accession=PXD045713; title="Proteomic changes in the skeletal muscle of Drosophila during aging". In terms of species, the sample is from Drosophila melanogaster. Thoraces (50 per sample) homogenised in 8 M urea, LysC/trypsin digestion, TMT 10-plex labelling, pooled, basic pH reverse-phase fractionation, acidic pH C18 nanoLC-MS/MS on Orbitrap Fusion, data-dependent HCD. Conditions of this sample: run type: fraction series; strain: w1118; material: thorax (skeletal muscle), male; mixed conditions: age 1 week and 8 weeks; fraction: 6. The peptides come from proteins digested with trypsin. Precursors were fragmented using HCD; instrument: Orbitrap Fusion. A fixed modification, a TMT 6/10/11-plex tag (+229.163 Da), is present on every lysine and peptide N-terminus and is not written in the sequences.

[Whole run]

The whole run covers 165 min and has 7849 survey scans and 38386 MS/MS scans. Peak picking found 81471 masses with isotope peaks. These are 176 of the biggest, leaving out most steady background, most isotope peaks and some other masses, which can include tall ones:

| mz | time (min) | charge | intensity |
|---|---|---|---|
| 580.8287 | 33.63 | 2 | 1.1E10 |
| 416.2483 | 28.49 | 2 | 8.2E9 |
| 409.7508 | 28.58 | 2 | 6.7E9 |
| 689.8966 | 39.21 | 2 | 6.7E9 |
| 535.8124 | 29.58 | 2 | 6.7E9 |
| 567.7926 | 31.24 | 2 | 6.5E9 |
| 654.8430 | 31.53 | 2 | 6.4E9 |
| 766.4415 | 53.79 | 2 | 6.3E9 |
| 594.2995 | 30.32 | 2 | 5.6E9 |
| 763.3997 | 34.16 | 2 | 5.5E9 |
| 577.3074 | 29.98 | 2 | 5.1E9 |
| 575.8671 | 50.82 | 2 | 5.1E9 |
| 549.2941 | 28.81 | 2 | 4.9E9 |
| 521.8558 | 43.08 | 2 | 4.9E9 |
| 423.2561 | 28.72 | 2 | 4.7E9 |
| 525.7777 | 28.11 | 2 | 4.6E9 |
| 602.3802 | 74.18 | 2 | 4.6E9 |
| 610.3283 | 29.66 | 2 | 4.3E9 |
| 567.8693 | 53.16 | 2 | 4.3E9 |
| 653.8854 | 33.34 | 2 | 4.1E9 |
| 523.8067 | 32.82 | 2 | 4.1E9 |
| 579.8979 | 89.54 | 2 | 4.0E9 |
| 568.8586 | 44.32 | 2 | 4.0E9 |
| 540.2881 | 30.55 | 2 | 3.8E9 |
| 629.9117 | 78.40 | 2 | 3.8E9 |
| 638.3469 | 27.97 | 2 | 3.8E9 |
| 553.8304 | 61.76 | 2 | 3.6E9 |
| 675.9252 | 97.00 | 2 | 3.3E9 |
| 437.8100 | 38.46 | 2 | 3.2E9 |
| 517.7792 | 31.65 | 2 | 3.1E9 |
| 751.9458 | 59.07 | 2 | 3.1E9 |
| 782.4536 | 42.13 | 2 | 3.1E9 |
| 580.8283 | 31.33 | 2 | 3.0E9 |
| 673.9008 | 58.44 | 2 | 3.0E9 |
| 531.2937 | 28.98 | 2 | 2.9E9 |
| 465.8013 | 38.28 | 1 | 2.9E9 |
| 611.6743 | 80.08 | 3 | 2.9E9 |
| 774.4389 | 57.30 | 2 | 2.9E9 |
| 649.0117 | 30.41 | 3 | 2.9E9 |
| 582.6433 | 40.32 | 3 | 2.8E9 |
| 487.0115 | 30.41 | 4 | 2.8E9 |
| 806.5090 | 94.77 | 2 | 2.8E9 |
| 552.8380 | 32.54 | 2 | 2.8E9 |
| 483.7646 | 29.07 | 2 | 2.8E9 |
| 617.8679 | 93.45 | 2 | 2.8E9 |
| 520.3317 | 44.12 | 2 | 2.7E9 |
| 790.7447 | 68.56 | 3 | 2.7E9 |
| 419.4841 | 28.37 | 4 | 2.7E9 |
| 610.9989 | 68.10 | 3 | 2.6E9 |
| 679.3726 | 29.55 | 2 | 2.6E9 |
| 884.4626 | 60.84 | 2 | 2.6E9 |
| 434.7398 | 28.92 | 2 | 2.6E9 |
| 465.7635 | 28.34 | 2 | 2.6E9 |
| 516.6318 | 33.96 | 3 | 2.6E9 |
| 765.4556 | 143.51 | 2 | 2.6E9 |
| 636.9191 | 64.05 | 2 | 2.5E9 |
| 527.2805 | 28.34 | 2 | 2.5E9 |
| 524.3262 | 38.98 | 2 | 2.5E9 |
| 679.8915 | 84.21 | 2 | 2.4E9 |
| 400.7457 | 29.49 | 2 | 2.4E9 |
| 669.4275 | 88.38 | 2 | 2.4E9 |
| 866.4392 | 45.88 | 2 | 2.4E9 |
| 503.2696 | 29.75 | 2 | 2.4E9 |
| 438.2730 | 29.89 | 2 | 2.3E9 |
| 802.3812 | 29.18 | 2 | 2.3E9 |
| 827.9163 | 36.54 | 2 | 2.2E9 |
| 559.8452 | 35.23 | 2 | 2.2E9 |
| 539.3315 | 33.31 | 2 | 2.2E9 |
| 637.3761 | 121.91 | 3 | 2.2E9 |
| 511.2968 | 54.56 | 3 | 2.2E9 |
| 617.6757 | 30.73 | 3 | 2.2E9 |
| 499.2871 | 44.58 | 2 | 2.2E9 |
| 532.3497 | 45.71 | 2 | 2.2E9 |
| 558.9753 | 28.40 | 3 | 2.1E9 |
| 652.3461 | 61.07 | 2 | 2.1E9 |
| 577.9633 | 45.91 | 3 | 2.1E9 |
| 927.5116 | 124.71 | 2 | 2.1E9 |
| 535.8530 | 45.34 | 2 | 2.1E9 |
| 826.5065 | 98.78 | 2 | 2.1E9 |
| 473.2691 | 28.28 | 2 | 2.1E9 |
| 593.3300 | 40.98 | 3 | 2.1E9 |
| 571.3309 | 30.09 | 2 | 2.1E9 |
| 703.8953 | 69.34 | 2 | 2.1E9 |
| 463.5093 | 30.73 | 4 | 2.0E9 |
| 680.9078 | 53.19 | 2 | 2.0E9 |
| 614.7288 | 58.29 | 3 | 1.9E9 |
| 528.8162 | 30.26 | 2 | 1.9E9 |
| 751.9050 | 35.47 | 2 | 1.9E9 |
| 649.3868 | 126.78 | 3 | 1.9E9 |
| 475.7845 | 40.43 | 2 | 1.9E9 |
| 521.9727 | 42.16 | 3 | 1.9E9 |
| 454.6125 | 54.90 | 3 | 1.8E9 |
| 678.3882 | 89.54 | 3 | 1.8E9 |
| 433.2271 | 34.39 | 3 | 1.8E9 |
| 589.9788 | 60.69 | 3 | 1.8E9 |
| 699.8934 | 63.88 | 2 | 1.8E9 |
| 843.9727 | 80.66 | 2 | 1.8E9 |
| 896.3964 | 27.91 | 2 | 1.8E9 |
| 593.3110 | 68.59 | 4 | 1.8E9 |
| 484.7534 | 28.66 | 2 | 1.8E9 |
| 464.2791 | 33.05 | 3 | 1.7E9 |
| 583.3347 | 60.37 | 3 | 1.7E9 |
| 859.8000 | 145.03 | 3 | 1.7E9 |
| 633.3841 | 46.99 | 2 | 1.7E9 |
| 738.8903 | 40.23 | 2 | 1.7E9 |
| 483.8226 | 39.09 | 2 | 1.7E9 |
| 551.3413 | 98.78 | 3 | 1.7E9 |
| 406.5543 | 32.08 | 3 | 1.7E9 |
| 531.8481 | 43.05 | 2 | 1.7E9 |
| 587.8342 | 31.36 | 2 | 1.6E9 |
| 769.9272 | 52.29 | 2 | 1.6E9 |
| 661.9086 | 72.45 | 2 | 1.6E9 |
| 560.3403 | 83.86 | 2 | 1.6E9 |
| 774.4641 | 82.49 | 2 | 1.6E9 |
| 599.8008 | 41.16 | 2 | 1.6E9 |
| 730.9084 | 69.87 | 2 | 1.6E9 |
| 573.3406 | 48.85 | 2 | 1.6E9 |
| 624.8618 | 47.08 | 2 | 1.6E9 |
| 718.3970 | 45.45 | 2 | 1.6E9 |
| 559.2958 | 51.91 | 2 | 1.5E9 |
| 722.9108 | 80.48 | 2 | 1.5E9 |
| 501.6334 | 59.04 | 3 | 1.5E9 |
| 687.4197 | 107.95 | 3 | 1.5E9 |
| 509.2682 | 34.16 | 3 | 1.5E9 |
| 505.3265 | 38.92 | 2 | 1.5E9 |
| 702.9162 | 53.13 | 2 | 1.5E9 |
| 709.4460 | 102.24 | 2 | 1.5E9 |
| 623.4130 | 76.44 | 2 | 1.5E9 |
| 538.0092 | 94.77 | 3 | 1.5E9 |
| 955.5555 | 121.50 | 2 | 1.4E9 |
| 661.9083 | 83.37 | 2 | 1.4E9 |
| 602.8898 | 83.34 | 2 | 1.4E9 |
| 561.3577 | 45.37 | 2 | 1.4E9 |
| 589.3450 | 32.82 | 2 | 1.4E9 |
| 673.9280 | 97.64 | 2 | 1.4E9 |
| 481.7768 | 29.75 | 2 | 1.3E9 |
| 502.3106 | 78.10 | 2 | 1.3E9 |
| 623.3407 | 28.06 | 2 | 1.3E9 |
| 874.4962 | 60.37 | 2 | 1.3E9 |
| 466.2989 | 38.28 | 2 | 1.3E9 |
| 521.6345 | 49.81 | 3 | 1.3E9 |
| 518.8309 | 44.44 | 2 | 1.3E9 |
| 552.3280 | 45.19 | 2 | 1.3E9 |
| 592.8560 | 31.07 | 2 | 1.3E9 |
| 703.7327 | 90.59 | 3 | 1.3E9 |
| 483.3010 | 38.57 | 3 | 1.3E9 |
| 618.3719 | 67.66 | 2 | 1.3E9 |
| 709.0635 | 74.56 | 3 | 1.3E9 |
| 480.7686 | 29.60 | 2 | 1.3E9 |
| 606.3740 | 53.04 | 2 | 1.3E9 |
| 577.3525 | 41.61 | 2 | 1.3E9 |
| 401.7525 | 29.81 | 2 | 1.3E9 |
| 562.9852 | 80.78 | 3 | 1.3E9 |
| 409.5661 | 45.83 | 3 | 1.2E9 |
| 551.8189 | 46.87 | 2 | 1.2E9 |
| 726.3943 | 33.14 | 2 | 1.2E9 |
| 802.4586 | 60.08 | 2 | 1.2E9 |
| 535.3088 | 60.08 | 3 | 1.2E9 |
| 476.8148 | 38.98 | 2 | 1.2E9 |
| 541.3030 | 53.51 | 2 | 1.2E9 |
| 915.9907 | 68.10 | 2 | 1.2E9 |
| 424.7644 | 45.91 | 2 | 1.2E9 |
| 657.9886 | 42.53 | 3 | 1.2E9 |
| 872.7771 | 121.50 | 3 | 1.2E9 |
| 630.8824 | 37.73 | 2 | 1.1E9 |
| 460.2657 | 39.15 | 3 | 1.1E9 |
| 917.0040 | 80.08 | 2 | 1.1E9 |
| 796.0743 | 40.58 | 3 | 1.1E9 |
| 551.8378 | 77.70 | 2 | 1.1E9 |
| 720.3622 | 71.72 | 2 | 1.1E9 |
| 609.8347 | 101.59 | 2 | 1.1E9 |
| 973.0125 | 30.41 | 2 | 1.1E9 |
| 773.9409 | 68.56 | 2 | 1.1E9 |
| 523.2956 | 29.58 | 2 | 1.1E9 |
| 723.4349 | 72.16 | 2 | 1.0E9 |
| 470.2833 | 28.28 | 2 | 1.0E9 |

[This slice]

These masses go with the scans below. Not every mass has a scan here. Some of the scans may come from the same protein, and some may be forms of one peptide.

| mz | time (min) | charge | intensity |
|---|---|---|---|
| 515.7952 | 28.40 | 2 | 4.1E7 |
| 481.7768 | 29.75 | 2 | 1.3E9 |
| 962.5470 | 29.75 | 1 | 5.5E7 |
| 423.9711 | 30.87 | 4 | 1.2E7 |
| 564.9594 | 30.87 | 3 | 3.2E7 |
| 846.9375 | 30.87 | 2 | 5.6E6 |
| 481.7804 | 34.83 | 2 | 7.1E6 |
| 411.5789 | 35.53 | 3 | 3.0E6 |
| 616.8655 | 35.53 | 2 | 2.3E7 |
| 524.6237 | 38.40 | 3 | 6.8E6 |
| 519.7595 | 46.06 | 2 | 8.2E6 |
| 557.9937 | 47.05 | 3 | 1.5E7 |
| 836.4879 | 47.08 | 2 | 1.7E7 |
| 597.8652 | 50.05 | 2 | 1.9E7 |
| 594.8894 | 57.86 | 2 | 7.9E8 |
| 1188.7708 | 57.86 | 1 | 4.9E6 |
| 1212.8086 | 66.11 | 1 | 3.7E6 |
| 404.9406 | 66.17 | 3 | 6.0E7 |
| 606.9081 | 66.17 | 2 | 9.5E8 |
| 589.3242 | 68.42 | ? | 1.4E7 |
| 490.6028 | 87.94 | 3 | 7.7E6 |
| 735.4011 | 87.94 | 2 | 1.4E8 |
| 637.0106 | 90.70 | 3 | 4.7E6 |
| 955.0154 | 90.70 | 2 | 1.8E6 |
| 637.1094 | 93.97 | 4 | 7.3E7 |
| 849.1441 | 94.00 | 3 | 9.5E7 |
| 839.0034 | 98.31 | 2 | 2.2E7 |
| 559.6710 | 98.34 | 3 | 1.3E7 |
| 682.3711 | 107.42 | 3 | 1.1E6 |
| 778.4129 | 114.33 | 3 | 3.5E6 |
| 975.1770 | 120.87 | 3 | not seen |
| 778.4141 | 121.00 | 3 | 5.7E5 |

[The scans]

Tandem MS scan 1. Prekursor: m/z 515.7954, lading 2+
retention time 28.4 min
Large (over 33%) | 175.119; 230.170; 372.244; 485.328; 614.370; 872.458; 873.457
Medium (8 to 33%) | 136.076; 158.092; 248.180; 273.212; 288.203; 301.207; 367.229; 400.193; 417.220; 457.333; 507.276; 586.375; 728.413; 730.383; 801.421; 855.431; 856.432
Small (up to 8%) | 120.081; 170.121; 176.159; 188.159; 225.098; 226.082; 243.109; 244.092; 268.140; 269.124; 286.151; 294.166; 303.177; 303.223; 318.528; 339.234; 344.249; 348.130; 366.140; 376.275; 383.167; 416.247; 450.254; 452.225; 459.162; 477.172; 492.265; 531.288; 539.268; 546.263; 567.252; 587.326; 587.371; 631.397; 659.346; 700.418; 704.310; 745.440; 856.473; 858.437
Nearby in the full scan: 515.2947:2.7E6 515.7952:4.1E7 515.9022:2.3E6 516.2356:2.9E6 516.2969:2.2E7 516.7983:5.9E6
Fragment annotation:
175.119,y1
303.177,y2
417.220,y3
546.263,y4
659.346,y5
730.383,y6
301.207,b1
372.244,b2
485.328,b3
614.370,b4
728.413,b5
856.473,b6
158.092,y1-NH3
286.151,y2-NH3
400.193,y3-NH3
273.212,a1
344.249,a2
457.333,a3
586.375,a4
700.418,a5
226.082,internal EN-H2O
243.109,internal NQ
244.092,internal EN
230.170,cleaved tag
Shortlist:
- AAIENQR, probability 99%

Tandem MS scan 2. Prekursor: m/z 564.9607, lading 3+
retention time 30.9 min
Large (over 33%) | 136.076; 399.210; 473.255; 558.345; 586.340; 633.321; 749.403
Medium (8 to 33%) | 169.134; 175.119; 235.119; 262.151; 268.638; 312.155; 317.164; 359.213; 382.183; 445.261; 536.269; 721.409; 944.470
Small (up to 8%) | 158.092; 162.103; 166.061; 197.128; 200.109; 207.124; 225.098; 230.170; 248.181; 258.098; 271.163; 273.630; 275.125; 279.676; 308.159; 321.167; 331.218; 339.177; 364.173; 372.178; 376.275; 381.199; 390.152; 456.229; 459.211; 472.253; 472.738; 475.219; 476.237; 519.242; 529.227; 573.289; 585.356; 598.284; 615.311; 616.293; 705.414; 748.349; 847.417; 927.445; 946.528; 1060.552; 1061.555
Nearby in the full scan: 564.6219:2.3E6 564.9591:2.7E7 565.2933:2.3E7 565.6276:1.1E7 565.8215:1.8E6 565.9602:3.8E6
Fragment annotation:
175.119,y1
262.151,y2
399.210,y3
200.109,y3^2
536.269,y4
268.638,y4^2
633.321,y5
317.164,y5^2
748.349,y6
847.417,y7
944.470,y8
472.738,y8^2
359.213,b1
473.255,b2
586.340,b3
749.403,b4
1060.552,b7
158.092,y1-NH3
381.199,y3-H2O
382.183,y3-NH3
519.242,y4-NH3
615.311,y5-H2O
616.293,y5-NH3
308.159,y5-H2O^2
927.445,y8-NH3
456.229,b2-NH3
331.218,a1
445.261,a2
558.345,a3
721.409,a4
169.134,internal PV-CO
197.128,internal PV
207.124,internal PH-CO
225.098,internal HS
235.119,internal PH
275.125,internal HH
312.155,internal PVD
372.178,internal PHH
459.211,internal PHHS
475.219,internal YPVD
136.076,imm(Y)
230.170,cleaved tag
1061.555,b7 isotope
Shortlist:
- ENIYPVDPHHSR, probability 99%

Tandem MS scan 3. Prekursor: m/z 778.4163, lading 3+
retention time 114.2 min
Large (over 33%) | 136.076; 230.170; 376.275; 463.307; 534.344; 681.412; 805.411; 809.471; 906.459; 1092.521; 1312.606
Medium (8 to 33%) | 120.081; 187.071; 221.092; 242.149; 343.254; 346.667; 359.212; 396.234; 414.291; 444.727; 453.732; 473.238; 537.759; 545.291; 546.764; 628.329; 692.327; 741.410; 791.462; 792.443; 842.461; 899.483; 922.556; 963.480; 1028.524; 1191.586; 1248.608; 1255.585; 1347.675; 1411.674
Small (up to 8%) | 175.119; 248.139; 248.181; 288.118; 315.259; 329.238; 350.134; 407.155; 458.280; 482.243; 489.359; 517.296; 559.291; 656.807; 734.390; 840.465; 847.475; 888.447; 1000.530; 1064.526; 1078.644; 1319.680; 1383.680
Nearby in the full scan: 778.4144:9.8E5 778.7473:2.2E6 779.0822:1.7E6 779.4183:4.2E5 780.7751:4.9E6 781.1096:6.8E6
Fragment annotation:
376.275,y1
463.307,y2
534.344,y3
681.412,y4
809.471,y5
922.556,y6
1078.644,y8
359.212,b1
545.291,b2
692.327,b3
805.411,b4
906.459,b5
963.480,b6
1092.521,b7
1255.585,b8
1312.606,b9
1411.674,b10
791.462,y5-H2O
792.443,y5-NH3
396.234,y5-H2O^2
628.329,b3-CH4SO
741.410,b4-CH4SO
842.461,b5-CH4SO
888.447,b5-H2O
899.483,b6-CH4SO
1028.524,b7-CH4SO
1191.586,b8-CH4SO
1248.608,b9-CH4SO
1347.675,b10-CH4SO
517.296,a2
1064.526,a7
1383.680,a10
187.071,internal GE
221.092,internal YG
242.149,internal IQ
288.118,internal TGE
350.134,internal GEY
407.155,internal GEYG
120.081,imm(F)
136.076,imm(Y)
230.170,cleaved tag
Shortlist:
- EWM(+15.99)LTGEYGVIQFASK, probability 99%

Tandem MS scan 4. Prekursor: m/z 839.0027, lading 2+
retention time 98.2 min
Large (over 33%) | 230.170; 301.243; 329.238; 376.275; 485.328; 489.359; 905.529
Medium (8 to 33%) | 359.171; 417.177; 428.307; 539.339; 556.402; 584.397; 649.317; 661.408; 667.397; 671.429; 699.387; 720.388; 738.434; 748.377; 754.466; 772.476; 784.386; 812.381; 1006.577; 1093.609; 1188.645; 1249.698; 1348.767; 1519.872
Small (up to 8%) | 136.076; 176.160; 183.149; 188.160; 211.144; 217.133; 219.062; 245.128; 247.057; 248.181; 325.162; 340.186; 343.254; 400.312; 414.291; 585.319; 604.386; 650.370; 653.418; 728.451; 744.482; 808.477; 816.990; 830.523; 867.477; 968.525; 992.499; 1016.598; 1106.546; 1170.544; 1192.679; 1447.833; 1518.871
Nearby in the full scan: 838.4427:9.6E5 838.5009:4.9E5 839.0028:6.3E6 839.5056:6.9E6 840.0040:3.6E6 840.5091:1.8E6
Fragment annotation:
376.275,y1
489.359,y2
604.386,y3
661.408,y4
808.477,y5
905.529,y6
1006.577,y7
1093.609,y8
1192.679,y9
1249.698,y10
1348.767,y11
329.238,b1
428.307,b2
485.328,b3
584.397,b4
671.429,b5
772.476,b6
1016.598,b8
1188.645,b10
653.418,b5-H2O
754.466,b6-H2O
301.243,a1
400.312,a2
556.402,a4
744.482,a6
217.133,internal PF-CO
245.128,internal PF
417.177,internal PFGD
230.170,cleaved tag
Shortlist:
- VVGVSTPFGDIK, probability 99%

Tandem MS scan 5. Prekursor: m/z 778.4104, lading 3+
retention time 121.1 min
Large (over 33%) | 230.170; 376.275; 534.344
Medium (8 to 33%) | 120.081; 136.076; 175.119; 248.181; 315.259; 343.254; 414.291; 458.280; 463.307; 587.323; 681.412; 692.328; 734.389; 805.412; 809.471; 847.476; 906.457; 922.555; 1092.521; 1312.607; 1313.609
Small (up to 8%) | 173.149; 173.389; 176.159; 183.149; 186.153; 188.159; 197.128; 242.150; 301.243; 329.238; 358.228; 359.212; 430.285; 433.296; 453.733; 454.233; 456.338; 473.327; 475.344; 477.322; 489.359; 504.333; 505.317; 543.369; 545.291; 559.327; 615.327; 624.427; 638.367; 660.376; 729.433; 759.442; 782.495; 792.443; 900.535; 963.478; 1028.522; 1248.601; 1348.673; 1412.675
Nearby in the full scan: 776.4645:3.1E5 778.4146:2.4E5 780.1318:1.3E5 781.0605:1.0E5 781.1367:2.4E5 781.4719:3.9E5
Same precursor as scan 3, but 7 min later. Shared peaks include scan 3's b7, b9, y1, y2, y3, y4, y5 and y6.
Fragment annotation:
376.275,y1
463.307,y2
534.344,y3
681.412,y4
809.471,y5
922.555,y6
359.212,b1
545.291,b2
692.328,b3
805.412,b4
906.457,b5
963.478,b6
1092.521,b7
1312.607,b9
792.443,y5-NH3
1028.522,b7-CH4SO
1248.601,b9-CH4SO
242.150,internal IQ
120.081,imm(F)
136.076,imm(Y)
230.170,cleaved tag
1313.609,b9 isotope
Shortlist:
- EWM(+15.99)LTGEYGVIQFASK, probability 99%

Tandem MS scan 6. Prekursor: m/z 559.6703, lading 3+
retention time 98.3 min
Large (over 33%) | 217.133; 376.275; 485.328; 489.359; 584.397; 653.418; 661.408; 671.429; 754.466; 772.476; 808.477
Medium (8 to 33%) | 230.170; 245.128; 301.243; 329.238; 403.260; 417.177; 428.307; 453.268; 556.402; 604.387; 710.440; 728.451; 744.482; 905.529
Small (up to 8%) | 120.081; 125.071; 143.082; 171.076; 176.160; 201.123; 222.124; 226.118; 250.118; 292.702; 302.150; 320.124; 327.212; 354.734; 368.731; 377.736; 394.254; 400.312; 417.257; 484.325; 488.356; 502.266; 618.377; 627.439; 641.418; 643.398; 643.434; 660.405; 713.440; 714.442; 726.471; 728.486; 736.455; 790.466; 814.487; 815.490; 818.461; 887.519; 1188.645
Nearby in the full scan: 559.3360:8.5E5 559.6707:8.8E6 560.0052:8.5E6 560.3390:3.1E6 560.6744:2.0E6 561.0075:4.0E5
The same neutral mass as scan 4, in a different charge state and at about the same time. Shared peaks include scan 4's b6, b10, y1, y2, y3, y4, y5 and y6.
Fragment annotation:
376.275,y1
489.359,y2
604.387,y3
661.408,y4
808.477,y5
905.529,y6
453.268,y6^2
329.238,b1
428.307,b2
485.328,b3
584.397,b4
671.429,b5
772.476,b6
1188.645,b10
643.398,y4-H2O
790.466,y5-H2O
887.519,y6-H2O
653.418,b5-H2O
754.466,b6-H2O
301.243,a1
400.312,a2
556.402,a4
643.434,a5
744.482,a6
217.133,internal PF-CO
245.128,internal PF
302.150,internal PFG
320.124,internal FGD
417.177,internal PFGD
120.081,imm(F)
230.170,cleaved tag
Shortlist:
- VVGVSTPFGDIK, probability 99%

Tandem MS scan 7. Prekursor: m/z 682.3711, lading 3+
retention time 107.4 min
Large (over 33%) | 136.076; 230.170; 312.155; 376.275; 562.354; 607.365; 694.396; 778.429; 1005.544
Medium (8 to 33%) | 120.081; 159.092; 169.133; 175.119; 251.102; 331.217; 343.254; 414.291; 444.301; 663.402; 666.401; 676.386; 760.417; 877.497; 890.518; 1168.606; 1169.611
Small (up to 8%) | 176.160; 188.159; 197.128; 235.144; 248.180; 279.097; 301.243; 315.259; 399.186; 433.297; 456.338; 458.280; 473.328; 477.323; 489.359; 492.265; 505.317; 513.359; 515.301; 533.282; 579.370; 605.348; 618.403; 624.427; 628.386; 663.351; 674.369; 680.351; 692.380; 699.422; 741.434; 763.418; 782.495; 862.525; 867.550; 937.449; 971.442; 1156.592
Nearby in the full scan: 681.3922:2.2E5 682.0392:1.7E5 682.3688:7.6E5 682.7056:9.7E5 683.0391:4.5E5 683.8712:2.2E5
Fragment annotation:
376.275,y1
562.354,y2
663.402,y3
778.429,y4
877.497,y5
331.217,b1
444.301,b2
607.365,b3
694.396,b4
890.518,b6
1005.544,b7
1168.606,b8
760.417,y4-H2O
676.386,b4-H2O
579.370,a3
666.401,a4
862.525,a6
169.133,internal PV-CO
197.128,internal PV
251.102,internal YS
279.097,internal DY
312.155,internal PVD
399.186,internal SPVD
136.076,imm(Y)
159.092,imm(W)
230.170,cleaved tag
1169.611,b8 isotope
Shortlist:
- TLYSPVDYVDTWK, probability 99%

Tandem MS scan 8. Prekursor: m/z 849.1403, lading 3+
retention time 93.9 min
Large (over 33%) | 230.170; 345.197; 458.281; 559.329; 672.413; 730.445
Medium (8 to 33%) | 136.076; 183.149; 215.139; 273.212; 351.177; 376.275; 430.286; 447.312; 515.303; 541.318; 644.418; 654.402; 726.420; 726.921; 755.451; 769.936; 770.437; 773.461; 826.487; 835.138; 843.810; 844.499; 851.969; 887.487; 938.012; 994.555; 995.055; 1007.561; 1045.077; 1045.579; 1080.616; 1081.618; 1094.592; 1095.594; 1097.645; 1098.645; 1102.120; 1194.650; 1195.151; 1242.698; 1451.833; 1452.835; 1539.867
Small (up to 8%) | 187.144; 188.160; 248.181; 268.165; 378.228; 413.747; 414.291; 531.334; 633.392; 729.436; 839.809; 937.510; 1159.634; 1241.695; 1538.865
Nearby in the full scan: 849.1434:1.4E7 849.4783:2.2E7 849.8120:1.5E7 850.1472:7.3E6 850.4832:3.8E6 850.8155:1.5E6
Fragment annotation:
376.275,y1
447.312,y2
633.392,y3
730.445,y4
1097.645,y7
1241.695,y9
1451.833,y11
726.420,y11^2
1538.865,y12
769.936,y12^2
937.510,y15^2
345.197,b1
458.281,b2
559.329,b3
672.413,b4
773.461,b5
844.499,b6
1007.561,b7
1094.592,b8
1080.616,y7-NH3
541.318,b3-H2O
654.402,b4-H2O
755.451,b5-H2O
826.487,b6-H2O
430.286,a2
531.334,a3
644.418,a4
187.144,internal IT-CO
215.139,internal IT
268.165,internal PLG
136.076,imm(Y)
230.170,cleaved tag
726.921,y11^2 isotope
770.437,y12^2 isotope
1081.618,y7-NH3 isotope
1095.594,b8 isotope
1098.645,y7 isotope
1242.698,y9 isotope
1452.835,y11 isotope
1539.867,y12 isotope
Shortlist:
- DITITAYSPLGSPNRPWAK, probability 99%

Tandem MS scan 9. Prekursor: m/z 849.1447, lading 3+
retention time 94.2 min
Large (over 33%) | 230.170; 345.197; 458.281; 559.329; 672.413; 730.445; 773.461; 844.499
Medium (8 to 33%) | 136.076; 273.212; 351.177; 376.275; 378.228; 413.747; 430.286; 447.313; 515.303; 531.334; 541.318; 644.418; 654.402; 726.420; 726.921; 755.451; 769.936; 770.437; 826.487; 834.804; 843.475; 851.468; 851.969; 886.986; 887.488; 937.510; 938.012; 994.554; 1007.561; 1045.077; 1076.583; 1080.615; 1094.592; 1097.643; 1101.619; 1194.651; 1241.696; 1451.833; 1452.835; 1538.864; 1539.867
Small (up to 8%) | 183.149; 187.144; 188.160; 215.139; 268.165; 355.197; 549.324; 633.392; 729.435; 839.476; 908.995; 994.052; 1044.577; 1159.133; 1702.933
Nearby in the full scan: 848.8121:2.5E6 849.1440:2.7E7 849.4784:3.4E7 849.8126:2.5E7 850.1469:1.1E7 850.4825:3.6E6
The same precursor as scan 8 and at about the same time. The peaks in common include scan 8's y4, y7, y9, y11, y11^2, y12, y12^2 and y15^2.
Fragment annotation:
376.275,y1
447.313,y2
633.392,y3
730.445,y4
1097.643,y7
549.324,y7^2
1241.696,y9
1451.833,y11
726.420,y11^2
1538.864,y12
769.936,y12^2
851.468,y13^2
886.986,y14^2
937.510,y15^2
994.052,y16^2
1044.577,y17^2
345.197,b1
458.281,b2
559.329,b3
672.413,b4
773.461,b5
844.499,b6
1007.561,b7
1094.592,b8
1080.615,y7-NH3
541.318,b3-H2O
654.402,b4-H2O
755.451,b5-H2O
826.487,b6-H2O
1076.583,b8-H2O
430.286,a2
531.334,a3
644.418,a4
843.475,precursor-NH3^3
187.144,internal IT-CO
215.139,internal IT
268.165,internal PLG
355.197,internal SPLG
136.076,imm(Y)
230.170,cleaved tag
726.921,y11^2 isotope
770.437,y12^2 isotope
851.969,y13^2 isotope
887.488,y14^2 isotope
938.012,y15^2 isotope
994.554,y16^2 isotope
1452.835,y11 isotope
1539.867,y12 isotope
Shortlist:
- DITITAYSPLGSPNRPWAK, probability 99%

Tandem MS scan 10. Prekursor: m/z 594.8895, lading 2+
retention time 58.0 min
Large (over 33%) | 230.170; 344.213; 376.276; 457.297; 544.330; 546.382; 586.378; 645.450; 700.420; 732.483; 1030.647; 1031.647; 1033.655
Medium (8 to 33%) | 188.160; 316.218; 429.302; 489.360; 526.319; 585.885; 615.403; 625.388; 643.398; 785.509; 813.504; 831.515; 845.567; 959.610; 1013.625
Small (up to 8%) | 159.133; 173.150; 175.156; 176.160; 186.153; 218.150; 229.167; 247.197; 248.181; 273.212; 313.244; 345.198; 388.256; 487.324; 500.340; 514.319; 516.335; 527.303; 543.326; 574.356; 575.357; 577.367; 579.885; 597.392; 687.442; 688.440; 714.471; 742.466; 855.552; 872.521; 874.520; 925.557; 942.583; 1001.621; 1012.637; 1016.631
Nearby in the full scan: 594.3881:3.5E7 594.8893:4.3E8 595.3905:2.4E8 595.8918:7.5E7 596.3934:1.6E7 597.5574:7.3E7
Fragment annotation:
376.276,y1
489.360,y2
546.382,y3
645.450,y4
732.483,y5
845.567,y6
344.213,b1
457.297,b2
544.330,b3
643.398,b4
700.420,b5
813.504,b6
714.471,y5-H2O
526.319,b3-H2O
527.303,b3-NH3
625.388,b4-H2O
316.218,a1
429.302,a2
516.335,a3
615.403,a4
785.509,a6
585.885,precursor-H2O^2
586.378,precursor-NH3^2
230.170,cleaved tag
Shortlist:
- NLSVGLK, probability 99%

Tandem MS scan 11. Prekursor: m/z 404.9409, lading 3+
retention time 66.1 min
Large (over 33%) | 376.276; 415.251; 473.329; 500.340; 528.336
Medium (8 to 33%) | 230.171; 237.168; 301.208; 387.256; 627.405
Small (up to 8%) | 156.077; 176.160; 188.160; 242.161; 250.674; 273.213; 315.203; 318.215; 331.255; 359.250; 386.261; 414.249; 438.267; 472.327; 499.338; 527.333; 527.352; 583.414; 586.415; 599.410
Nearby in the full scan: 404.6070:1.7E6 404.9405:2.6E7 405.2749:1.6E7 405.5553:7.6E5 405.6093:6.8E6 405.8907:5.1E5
Fragment annotation:
376.276,y1
473.329,y2
237.168,y2^2
586.415,y3
301.208,b1
415.251,b2
528.336,b3
627.405,b4
359.250,y1-NH3
273.213,a1
387.256,a2
500.340,a3
599.410,a4
230.171,cleaved tag
Shortlist:
- ANIVIPK, probability 99%

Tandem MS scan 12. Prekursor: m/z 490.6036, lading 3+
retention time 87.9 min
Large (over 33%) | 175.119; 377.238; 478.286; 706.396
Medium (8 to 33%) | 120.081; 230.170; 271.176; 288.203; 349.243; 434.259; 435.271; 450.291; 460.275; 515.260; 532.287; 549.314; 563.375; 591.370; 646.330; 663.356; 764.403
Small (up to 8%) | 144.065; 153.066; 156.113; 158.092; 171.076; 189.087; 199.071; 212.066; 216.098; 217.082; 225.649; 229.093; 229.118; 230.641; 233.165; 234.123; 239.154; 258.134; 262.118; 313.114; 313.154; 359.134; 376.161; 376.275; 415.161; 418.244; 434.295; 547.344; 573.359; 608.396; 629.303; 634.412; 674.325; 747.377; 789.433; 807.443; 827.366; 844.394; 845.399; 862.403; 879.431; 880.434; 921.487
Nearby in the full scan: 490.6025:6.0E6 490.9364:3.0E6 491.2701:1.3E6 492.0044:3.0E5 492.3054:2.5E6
Fragment annotation:
175.119,y1
288.203,y2
435.271,y3
549.314,y4
663.356,y5
764.403,y6
879.431,y7
377.238,b1
478.286,b2
591.370,b3
706.396,b4
807.443,b5
921.487,b6
158.092,y1-NH3
271.176,y2-NH3
418.244,y3-NH3
532.287,y4-NH3
646.330,y5-NH3
747.377,y6-NH3
862.403,y7-NH3
460.275,b2-H2O
573.359,b3-H2O
789.433,b5-H2O
349.243,a1
450.291,a2
563.375,a3
189.087,internal DT-CO
199.071,internal DT-H2O
216.098,internal TN
217.082,internal DT
229.093,internal NN
229.118,internal LD
234.123,internal NF-CO
262.118,internal NF
376.161,internal NNF
120.081,imm(F)
230.170,cleaved tag
880.434,y7 isotope
Shortlist:
- FTLDTNNFIR, probability 99%

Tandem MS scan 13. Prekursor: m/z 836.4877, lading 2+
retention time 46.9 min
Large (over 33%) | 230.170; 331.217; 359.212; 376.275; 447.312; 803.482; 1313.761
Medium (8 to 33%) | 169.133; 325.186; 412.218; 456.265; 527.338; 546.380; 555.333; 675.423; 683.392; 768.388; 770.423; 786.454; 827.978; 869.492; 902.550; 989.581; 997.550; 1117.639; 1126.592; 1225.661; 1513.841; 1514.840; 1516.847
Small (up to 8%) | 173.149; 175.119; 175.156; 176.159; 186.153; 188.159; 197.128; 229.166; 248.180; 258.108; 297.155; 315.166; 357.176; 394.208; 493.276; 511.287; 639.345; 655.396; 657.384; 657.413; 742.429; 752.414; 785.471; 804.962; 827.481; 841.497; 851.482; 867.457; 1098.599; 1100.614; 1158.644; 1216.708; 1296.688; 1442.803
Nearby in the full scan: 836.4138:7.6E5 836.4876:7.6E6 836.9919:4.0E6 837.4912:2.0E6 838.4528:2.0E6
Fragment annotation:
376.275,y1
447.312,y2
546.380,y3
675.423,y4
803.482,y5
902.550,y6
989.581,y7
1117.639,y8
1216.708,y9
1313.761,y10
657.384,y10^2
359.212,b1
456.265,b2
555.333,b3
683.392,b4
770.423,b5
869.492,b6
997.550,b7
1126.592,b8
1225.661,b9
1296.688,b10
657.413,y4-H2O
785.471,y5-H2O
786.454,y5-NH3
1100.614,y8-NH3
752.414,b5-H2O
851.482,b6-H2O
331.217,a1
527.338,a3
655.396,a4
742.429,a5
841.497,a6
1098.599,a8
827.481,precursor-H2O^2
827.978,precursor-NH3^2
169.133,internal PV-CO
197.128,internal PV
258.108,internal QE
297.155,internal VQS-H2O
315.166,internal VQS
325.186,internal PVQ
357.176,internal VQE
412.218,internal PVQS
511.287,internal PVQSV
639.345,internal PVQSVQ
230.170,cleaved tag
Shortlist:
- EPVQSVQEVAK, probability 99%

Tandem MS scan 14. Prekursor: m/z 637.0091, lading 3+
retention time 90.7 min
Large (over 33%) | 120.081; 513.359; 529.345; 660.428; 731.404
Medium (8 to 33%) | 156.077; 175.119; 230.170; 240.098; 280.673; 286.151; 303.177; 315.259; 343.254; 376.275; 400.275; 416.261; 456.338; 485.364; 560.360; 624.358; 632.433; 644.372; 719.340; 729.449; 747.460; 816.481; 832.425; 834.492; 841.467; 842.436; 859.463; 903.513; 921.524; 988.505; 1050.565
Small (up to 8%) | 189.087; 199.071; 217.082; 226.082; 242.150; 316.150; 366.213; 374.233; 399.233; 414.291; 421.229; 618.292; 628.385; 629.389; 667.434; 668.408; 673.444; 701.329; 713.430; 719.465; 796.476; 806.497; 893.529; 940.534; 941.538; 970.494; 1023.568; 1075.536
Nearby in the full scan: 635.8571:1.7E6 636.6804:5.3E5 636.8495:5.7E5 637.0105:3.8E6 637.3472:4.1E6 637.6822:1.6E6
Fragment annotation:
175.119,y1
303.177,y2
416.261,y3
529.345,y4
644.372,y5
731.404,y6
859.463,y7
988.505,y8
1075.536,y9
343.254,b1
400.275,b2
513.359,b3
660.428,b4
747.460,b5
834.492,b6
921.524,b7
1050.565,b8
286.151,y2-NH3
399.233,y3-NH3
842.436,y7-NH3
421.229,y7-H2O^2
970.494,y8-H2O
729.449,b5-H2O
816.481,b6-H2O
903.513,b7-H2O
315.259,a1
485.364,a3
632.433,a4
719.465,a5
806.497,a6
893.529,a7
189.087,internal SE-CO
199.071,internal SE-H2O
217.082,internal SE
242.150,internal LQ
316.150,internal SDI
120.081,imm(F)
230.170,cleaved tag
Shortlist:
- LGIFSSSEQSDILQR, probability 90%

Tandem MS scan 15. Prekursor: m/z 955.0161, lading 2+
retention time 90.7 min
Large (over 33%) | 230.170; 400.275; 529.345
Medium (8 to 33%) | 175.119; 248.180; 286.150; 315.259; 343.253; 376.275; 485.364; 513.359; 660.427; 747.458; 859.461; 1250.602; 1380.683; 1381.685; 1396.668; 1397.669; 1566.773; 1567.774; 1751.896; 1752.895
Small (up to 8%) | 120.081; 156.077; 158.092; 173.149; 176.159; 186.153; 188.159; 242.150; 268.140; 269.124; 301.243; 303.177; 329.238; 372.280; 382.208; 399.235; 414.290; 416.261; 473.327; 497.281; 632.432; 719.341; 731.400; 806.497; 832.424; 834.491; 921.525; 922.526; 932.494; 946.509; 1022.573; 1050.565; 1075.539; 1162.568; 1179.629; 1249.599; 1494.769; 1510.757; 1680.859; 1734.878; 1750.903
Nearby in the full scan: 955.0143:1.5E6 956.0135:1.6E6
The same neutral mass as scan 14, in a different charge state and at about the same time. Shared peaks include that scan's b8, y1, y2, y3, y4, y6, y7 and y9.
Fragment annotation:
175.119,y1
303.177,y2
416.261,y3
529.345,y4
731.400,y6
859.461,y7
1075.539,y9
1162.568,y10
1249.599,y11
1396.668,y12
1566.773,y14
343.253,b1
400.275,b2
513.359,b3
660.427,b4
747.458,b5
834.491,b6
921.525,b7
1050.565,b8
1380.683,b11
158.092,y1-NH3
286.150,y2-NH3
399.235,y3-NH3
315.259,a1
372.280,a2
485.364,a3
632.432,a4
806.497,a6
1022.573,a8
242.150,internal LQ
120.081,imm(F)
230.170,cleaved tag
922.526,b7 isotope
1250.602,y11 isotope
1381.685,b11 isotope
1397.669,y12 isotope
1567.774,y14 isotope
Shortlist:
- LGIFSSSEQSDILQR, probability 99%

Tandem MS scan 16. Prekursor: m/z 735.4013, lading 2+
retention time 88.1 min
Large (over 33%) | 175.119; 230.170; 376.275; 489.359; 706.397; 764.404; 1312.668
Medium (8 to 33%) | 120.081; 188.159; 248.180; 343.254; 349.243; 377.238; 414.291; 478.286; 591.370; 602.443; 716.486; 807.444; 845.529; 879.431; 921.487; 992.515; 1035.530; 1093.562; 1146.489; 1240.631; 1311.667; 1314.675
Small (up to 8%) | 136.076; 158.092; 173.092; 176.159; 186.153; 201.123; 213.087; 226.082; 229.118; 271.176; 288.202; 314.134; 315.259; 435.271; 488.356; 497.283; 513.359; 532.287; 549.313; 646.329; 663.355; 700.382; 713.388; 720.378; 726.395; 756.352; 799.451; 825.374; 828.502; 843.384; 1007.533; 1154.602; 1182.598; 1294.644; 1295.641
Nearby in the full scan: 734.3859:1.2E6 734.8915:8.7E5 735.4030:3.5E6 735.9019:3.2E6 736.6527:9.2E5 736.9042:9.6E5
Same neutral mass as scan 12, in a different charge state and at about the same time. The peaks in common include that scan's b6, y1, y2, y3, y4, y5, y6 and y7.
Fragment annotation:
175.119,y1
288.202,y2
435.271,y3
549.313,y4
663.355,y5
764.404,y6
879.431,y7
992.515,y8
1093.562,y9
377.238,b1
478.286,b2
591.370,b3
706.397,b4
807.444,b5
921.487,b6
1035.530,b7
1182.598,b8
158.092,y1-NH3
271.176,y2-NH3
532.287,y4-NH3
646.329,y5-NH3
349.243,a1
1007.533,a7
1154.602,a8
726.395,precursor-H2O^2
201.123,internal LD-CO
229.118,internal LD
120.081,imm(F)
230.170,cleaved tag
Shortlist:
- FTLDTNNFIR, probability 99%

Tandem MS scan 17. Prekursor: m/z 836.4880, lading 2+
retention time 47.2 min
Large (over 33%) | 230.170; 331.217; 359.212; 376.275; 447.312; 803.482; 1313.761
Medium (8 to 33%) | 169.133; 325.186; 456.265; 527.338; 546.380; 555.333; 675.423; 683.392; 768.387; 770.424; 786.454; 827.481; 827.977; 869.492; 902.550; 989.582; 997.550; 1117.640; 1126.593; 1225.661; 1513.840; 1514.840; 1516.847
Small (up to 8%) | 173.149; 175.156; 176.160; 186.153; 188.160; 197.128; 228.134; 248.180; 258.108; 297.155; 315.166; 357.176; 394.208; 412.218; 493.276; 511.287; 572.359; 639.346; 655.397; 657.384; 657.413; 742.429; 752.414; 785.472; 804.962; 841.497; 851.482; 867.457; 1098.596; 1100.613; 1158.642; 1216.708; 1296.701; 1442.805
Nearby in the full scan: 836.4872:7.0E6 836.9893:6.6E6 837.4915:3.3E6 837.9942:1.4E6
Same precursor as scan 13 and at about the same time. Shared peaks include that scan's y4, y5, y6, y7, y8, y9, y10 and y10^2.
Fragment annotation:
376.275,y1
447.312,y2
546.380,y3
675.423,y4
803.482,y5
902.550,y6
989.582,y7
1117.640,y8
1216.708,y9
1313.761,y10
657.384,y10^2
359.212,b1
456.265,b2
555.333,b3
683.392,b4
770.424,b5
869.492,b6
997.550,b7
1126.593,b8
1225.661,b9
1296.701,b10
657.413,y4-H2O
785.472,y5-H2O
786.454,y5-NH3
1100.613,y8-NH3
752.414,b5-H2O
851.482,b6-H2O
331.217,a1
527.338,a3
655.397,a4
742.429,a5
841.497,a6
1098.596,a8
827.481,precursor-H2O^2
827.977,precursor-NH3^2
169.133,internal PV-CO
197.128,internal PV
228.134,internal VQ
258.108,internal QE
297.155,internal VQS-H2O
315.166,internal VQS
325.186,internal PVQ
357.176,internal VQE
412.218,internal PVQS
511.287,internal PVQSV
639.346,internal PVQSVQ
230.170,cleaved tag
Shortlist:
- EPVQSVQEVAK, probability 99%

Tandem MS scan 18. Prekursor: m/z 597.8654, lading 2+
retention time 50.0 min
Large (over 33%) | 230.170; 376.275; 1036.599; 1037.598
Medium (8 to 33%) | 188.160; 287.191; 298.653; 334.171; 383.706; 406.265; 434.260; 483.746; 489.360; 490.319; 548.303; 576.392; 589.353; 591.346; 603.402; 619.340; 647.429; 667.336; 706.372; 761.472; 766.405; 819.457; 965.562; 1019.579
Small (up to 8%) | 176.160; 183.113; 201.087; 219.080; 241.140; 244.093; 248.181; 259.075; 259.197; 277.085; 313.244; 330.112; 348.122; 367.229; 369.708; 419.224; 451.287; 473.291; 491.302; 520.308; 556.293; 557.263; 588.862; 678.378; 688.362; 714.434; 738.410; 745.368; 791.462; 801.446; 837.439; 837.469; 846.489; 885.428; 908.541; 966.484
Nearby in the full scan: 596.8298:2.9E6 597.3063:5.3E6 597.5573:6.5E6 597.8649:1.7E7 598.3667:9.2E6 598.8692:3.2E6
Fragment annotation:
376.275,y1
489.360,y2
576.392,y3
647.429,y4
761.472,y5
908.541,y6
287.191,b1
434.260,b2
548.303,b3
619.340,b4
706.372,b5
819.457,b6
688.362,b5-H2O
801.446,b6-H2O
259.197,a1
406.265,a2
520.308,a3
591.346,a4
678.378,a5
791.462,a6
588.862,precursor-H2O^2
589.353,precursor-NH3^2
230.170,cleaved tag
Shortlist:
- GFNASLK, probability 99%

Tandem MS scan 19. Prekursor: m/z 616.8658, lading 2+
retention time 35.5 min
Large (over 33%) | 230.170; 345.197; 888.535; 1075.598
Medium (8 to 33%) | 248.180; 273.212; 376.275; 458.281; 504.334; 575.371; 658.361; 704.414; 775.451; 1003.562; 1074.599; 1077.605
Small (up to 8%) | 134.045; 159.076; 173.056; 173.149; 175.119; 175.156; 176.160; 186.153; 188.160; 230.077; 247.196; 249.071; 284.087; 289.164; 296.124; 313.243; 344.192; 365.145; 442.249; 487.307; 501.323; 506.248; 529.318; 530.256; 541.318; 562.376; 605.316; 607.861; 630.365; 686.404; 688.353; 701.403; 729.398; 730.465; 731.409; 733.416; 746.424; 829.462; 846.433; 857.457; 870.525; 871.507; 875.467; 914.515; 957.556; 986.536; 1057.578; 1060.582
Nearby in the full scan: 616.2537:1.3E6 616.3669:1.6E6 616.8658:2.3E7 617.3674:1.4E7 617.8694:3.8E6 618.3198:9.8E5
Fragment annotation:
376.275,y1
504.334,y2
575.371,y3
704.414,y4
775.451,y5
888.535,y6
345.197,b1
458.281,b2
529.318,b3
658.361,b4
729.398,b5
857.457,b6
487.307,y2-NH3
686.404,y4-H2O
870.525,y6-H2O
871.507,y6-NH3
501.323,a3
630.365,a4
701.403,a5
829.462,a6
607.861,precursor-H2O^2
230.170,cleaved tag
Shortlist:
- DLAEAQK, probability 99%

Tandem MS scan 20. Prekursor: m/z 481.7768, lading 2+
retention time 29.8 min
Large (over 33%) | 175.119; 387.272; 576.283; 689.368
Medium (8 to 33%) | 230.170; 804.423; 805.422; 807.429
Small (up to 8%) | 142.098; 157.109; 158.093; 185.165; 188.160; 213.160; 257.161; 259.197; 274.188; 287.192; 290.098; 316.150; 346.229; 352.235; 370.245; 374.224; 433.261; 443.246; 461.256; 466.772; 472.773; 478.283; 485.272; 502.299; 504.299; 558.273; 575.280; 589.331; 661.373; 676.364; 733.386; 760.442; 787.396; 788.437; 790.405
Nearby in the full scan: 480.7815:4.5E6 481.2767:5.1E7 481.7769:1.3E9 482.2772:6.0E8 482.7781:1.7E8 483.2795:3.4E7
Fragment annotation:
175.119,y1
274.188,y2
387.272,y3
502.299,y4
589.331,y5
676.364,y6
287.192,b1
374.224,b2
461.256,b3
576.283,b4
689.368,b5
788.437,b6
157.109,y1-H2O
158.093,y1-NH3
257.161,y2-NH3
370.245,y3-NH3
485.272,y4-NH3
443.246,b3-H2O
558.273,b4-H2O
259.197,a1
346.229,a2
433.261,a3
661.373,a5
760.442,a6
472.773,precursor-H2O^2
185.165,internal LV-CO
213.160,internal LV
290.098,internal SSD
316.150,internal SDL
230.170,cleaved tag
Shortlist:
- GSSDLVR, probability 99%

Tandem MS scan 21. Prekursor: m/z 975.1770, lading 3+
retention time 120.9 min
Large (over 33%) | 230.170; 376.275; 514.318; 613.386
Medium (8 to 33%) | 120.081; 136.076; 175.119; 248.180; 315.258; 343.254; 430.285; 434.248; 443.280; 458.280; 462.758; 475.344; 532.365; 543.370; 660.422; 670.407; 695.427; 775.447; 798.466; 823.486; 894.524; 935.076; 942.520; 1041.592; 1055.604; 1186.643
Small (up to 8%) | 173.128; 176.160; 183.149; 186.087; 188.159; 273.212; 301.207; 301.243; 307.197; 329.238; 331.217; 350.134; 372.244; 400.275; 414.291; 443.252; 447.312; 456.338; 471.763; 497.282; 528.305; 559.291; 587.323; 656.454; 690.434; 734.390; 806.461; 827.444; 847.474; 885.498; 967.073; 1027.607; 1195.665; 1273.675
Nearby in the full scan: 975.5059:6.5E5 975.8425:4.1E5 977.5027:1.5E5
Fragment annotation:
376.275,y1
475.344,y2
532.365,y3
695.427,y4
823.486,y5
894.524,y6
1041.592,y7
301.207,b1
372.244,b2
443.280,b3
514.318,b4
613.386,b5
670.407,b6
798.466,b7
885.498,b8
942.520,b9
1055.604,b10
1186.643,b11
1273.675,b12
806.461,y5-NH3
1195.665,y9-CH4SO
273.212,a1
1027.607,a10
186.087,internal GQ
350.134,internal YDA
120.081,imm(F)
136.076,imm(Y)
230.170,cleaved tag
Shortlist:
- AAAAVGQSGLMSLYDAM(+15.99)FAQYGVK, probability 98%

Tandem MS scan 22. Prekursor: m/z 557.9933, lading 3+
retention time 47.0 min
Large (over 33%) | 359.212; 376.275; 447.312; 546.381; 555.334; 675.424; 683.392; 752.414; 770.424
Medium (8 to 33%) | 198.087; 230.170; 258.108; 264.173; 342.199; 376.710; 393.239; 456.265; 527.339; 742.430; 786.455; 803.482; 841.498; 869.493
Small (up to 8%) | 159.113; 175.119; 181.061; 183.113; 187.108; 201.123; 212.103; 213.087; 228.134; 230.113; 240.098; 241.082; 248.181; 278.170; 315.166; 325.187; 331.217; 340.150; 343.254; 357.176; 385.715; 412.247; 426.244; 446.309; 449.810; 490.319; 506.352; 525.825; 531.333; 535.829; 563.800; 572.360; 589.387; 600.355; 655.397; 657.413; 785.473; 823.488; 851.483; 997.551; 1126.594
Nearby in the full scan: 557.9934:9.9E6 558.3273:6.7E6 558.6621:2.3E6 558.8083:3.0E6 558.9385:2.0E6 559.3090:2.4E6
The same neutral mass as scan 13, at another charge and at about the same time. Recurring here: that scan's b6, b7, b8, y1, y2, y3, y4 and y5.
Fragment annotation:
376.275,y1
447.312,y2
546.381,y3
675.424,y4
803.482,y5
359.212,b1
456.265,b2
555.334,b3
683.392,b4
770.424,b5
869.493,b6
997.551,b7
1126.594,b8
657.413,y4-H2O
785.473,y5-H2O
786.455,y5-NH3
393.239,y5-H2O^2
752.414,b5-H2O
851.483,b6-H2O
331.217,a1
527.339,a3
655.397,a4
742.430,a5
841.498,a6
159.113,internal SV-CO
187.108,internal SV
228.134,internal VQ
230.113,internal QE-CO
240.098,internal QE-H2O
258.108,internal QE
315.166,internal VQS
325.187,internal PVQ
357.176,internal VQE
230.170,cleaved tag
Shortlist:
- EPVQSVQEVAK, probability 99%

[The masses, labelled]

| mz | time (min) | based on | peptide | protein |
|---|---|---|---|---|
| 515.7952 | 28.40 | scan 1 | AAIENQR | Sardh |
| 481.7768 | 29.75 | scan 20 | GSSDLVR | P5CS |
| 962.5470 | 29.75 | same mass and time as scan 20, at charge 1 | GSSDLVR | P5CS |
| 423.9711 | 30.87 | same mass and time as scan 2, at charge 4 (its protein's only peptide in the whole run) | ENIYPVDPHHSR | CG7766 (rests on one peptide) |
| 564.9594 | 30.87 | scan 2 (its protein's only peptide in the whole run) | ENIYPVDPHHSR | CG7766 (rests on one peptide) |
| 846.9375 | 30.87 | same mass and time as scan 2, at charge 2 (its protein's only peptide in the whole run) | ENIYPVDPHHSR | CG7766 (rests on one peptide) |
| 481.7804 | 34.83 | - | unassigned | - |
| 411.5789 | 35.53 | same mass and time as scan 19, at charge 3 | DLAEAQK | P5CS |
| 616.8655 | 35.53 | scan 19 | DLAEAQK | P5CS |
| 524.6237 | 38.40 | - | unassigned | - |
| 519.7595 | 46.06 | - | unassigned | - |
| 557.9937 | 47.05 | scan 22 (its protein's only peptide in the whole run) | EPVQSVQEVAK | GH04232p (Q9VPZ5) (rests on one peptide) |
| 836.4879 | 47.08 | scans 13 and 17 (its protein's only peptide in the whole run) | EPVQSVQEVAK | GH04232p (Q9VPZ5) (rests on one peptide) |
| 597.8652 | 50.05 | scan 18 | GFNASLK | Sardh |
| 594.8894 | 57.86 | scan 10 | NLSVGLK | P5CS |
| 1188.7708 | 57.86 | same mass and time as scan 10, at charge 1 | NLSVGLK | P5CS |
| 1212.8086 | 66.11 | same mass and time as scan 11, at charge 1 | ANIVIPK | Ar1 |
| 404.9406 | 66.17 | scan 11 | ANIVIPK | Ar1 |
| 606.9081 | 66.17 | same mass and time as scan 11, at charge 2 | ANIVIPK | Ar1 |
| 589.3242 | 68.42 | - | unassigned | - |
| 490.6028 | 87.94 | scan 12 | FTLDTNNFIR | Adi1 |
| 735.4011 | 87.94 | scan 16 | FTLDTNNFIR | Adi1 |
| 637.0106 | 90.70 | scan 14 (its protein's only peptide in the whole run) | LGIFSSSEQSDILQR | Ipp (rests on one peptide) |
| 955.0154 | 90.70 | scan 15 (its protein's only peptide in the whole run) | LGIFSSSEQSDILQR | Ipp (rests on one peptide) |
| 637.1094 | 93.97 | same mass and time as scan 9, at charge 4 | DITITAYSPLGSPNRPWAK | Ar1 |
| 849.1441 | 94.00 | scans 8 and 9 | DITITAYSPLGSPNRPWAK | Ar1 |
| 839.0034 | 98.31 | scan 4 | VVGVSTPFGDIK | Sardh |
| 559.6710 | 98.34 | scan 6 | VVGVSTPFGDIK | Sardh |
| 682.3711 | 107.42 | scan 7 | TLYSPVDYVDTWK | Ar1 |
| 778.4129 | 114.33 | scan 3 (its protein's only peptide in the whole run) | EWM(+15.99)LTGEYGVIQFASK | Sugar phosphate phosphatase (Q86NX6) (rests on one peptide) |
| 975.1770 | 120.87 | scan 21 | AAAAVGQSGLMSLYDAM(+15.99)FAQYGVK | P5CS |
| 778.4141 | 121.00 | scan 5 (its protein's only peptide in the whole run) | EWM(+15.99)LTGEYGVIQFASK | Sugar phosphate phosphatase (Q86NX6) (rests on one peptide) |

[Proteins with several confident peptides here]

- Scans 1, 4, 6 and 18: 3 peptides of RE37361p (Sardh, Q8IGS5). These scans cover residues 232-243, 650-656 and 792-798 of its 907 residues.
- Scans 7, 8, 9 and 11: 3 peptides of Aldo-keto reductase 1B (Ar1, M9PF61). These scans cover residues 166-178, 237-255 and 290-296 of its 350 residues.
- Scans 10, 19, 20 and 21: 4 peptides of Delta-1-pyrroline-5-carboxylate synthase (P5CS, Q9VNW6). These scans cover residues 144-167, 395-401, 421-427 and 545-551 of its 776 residues.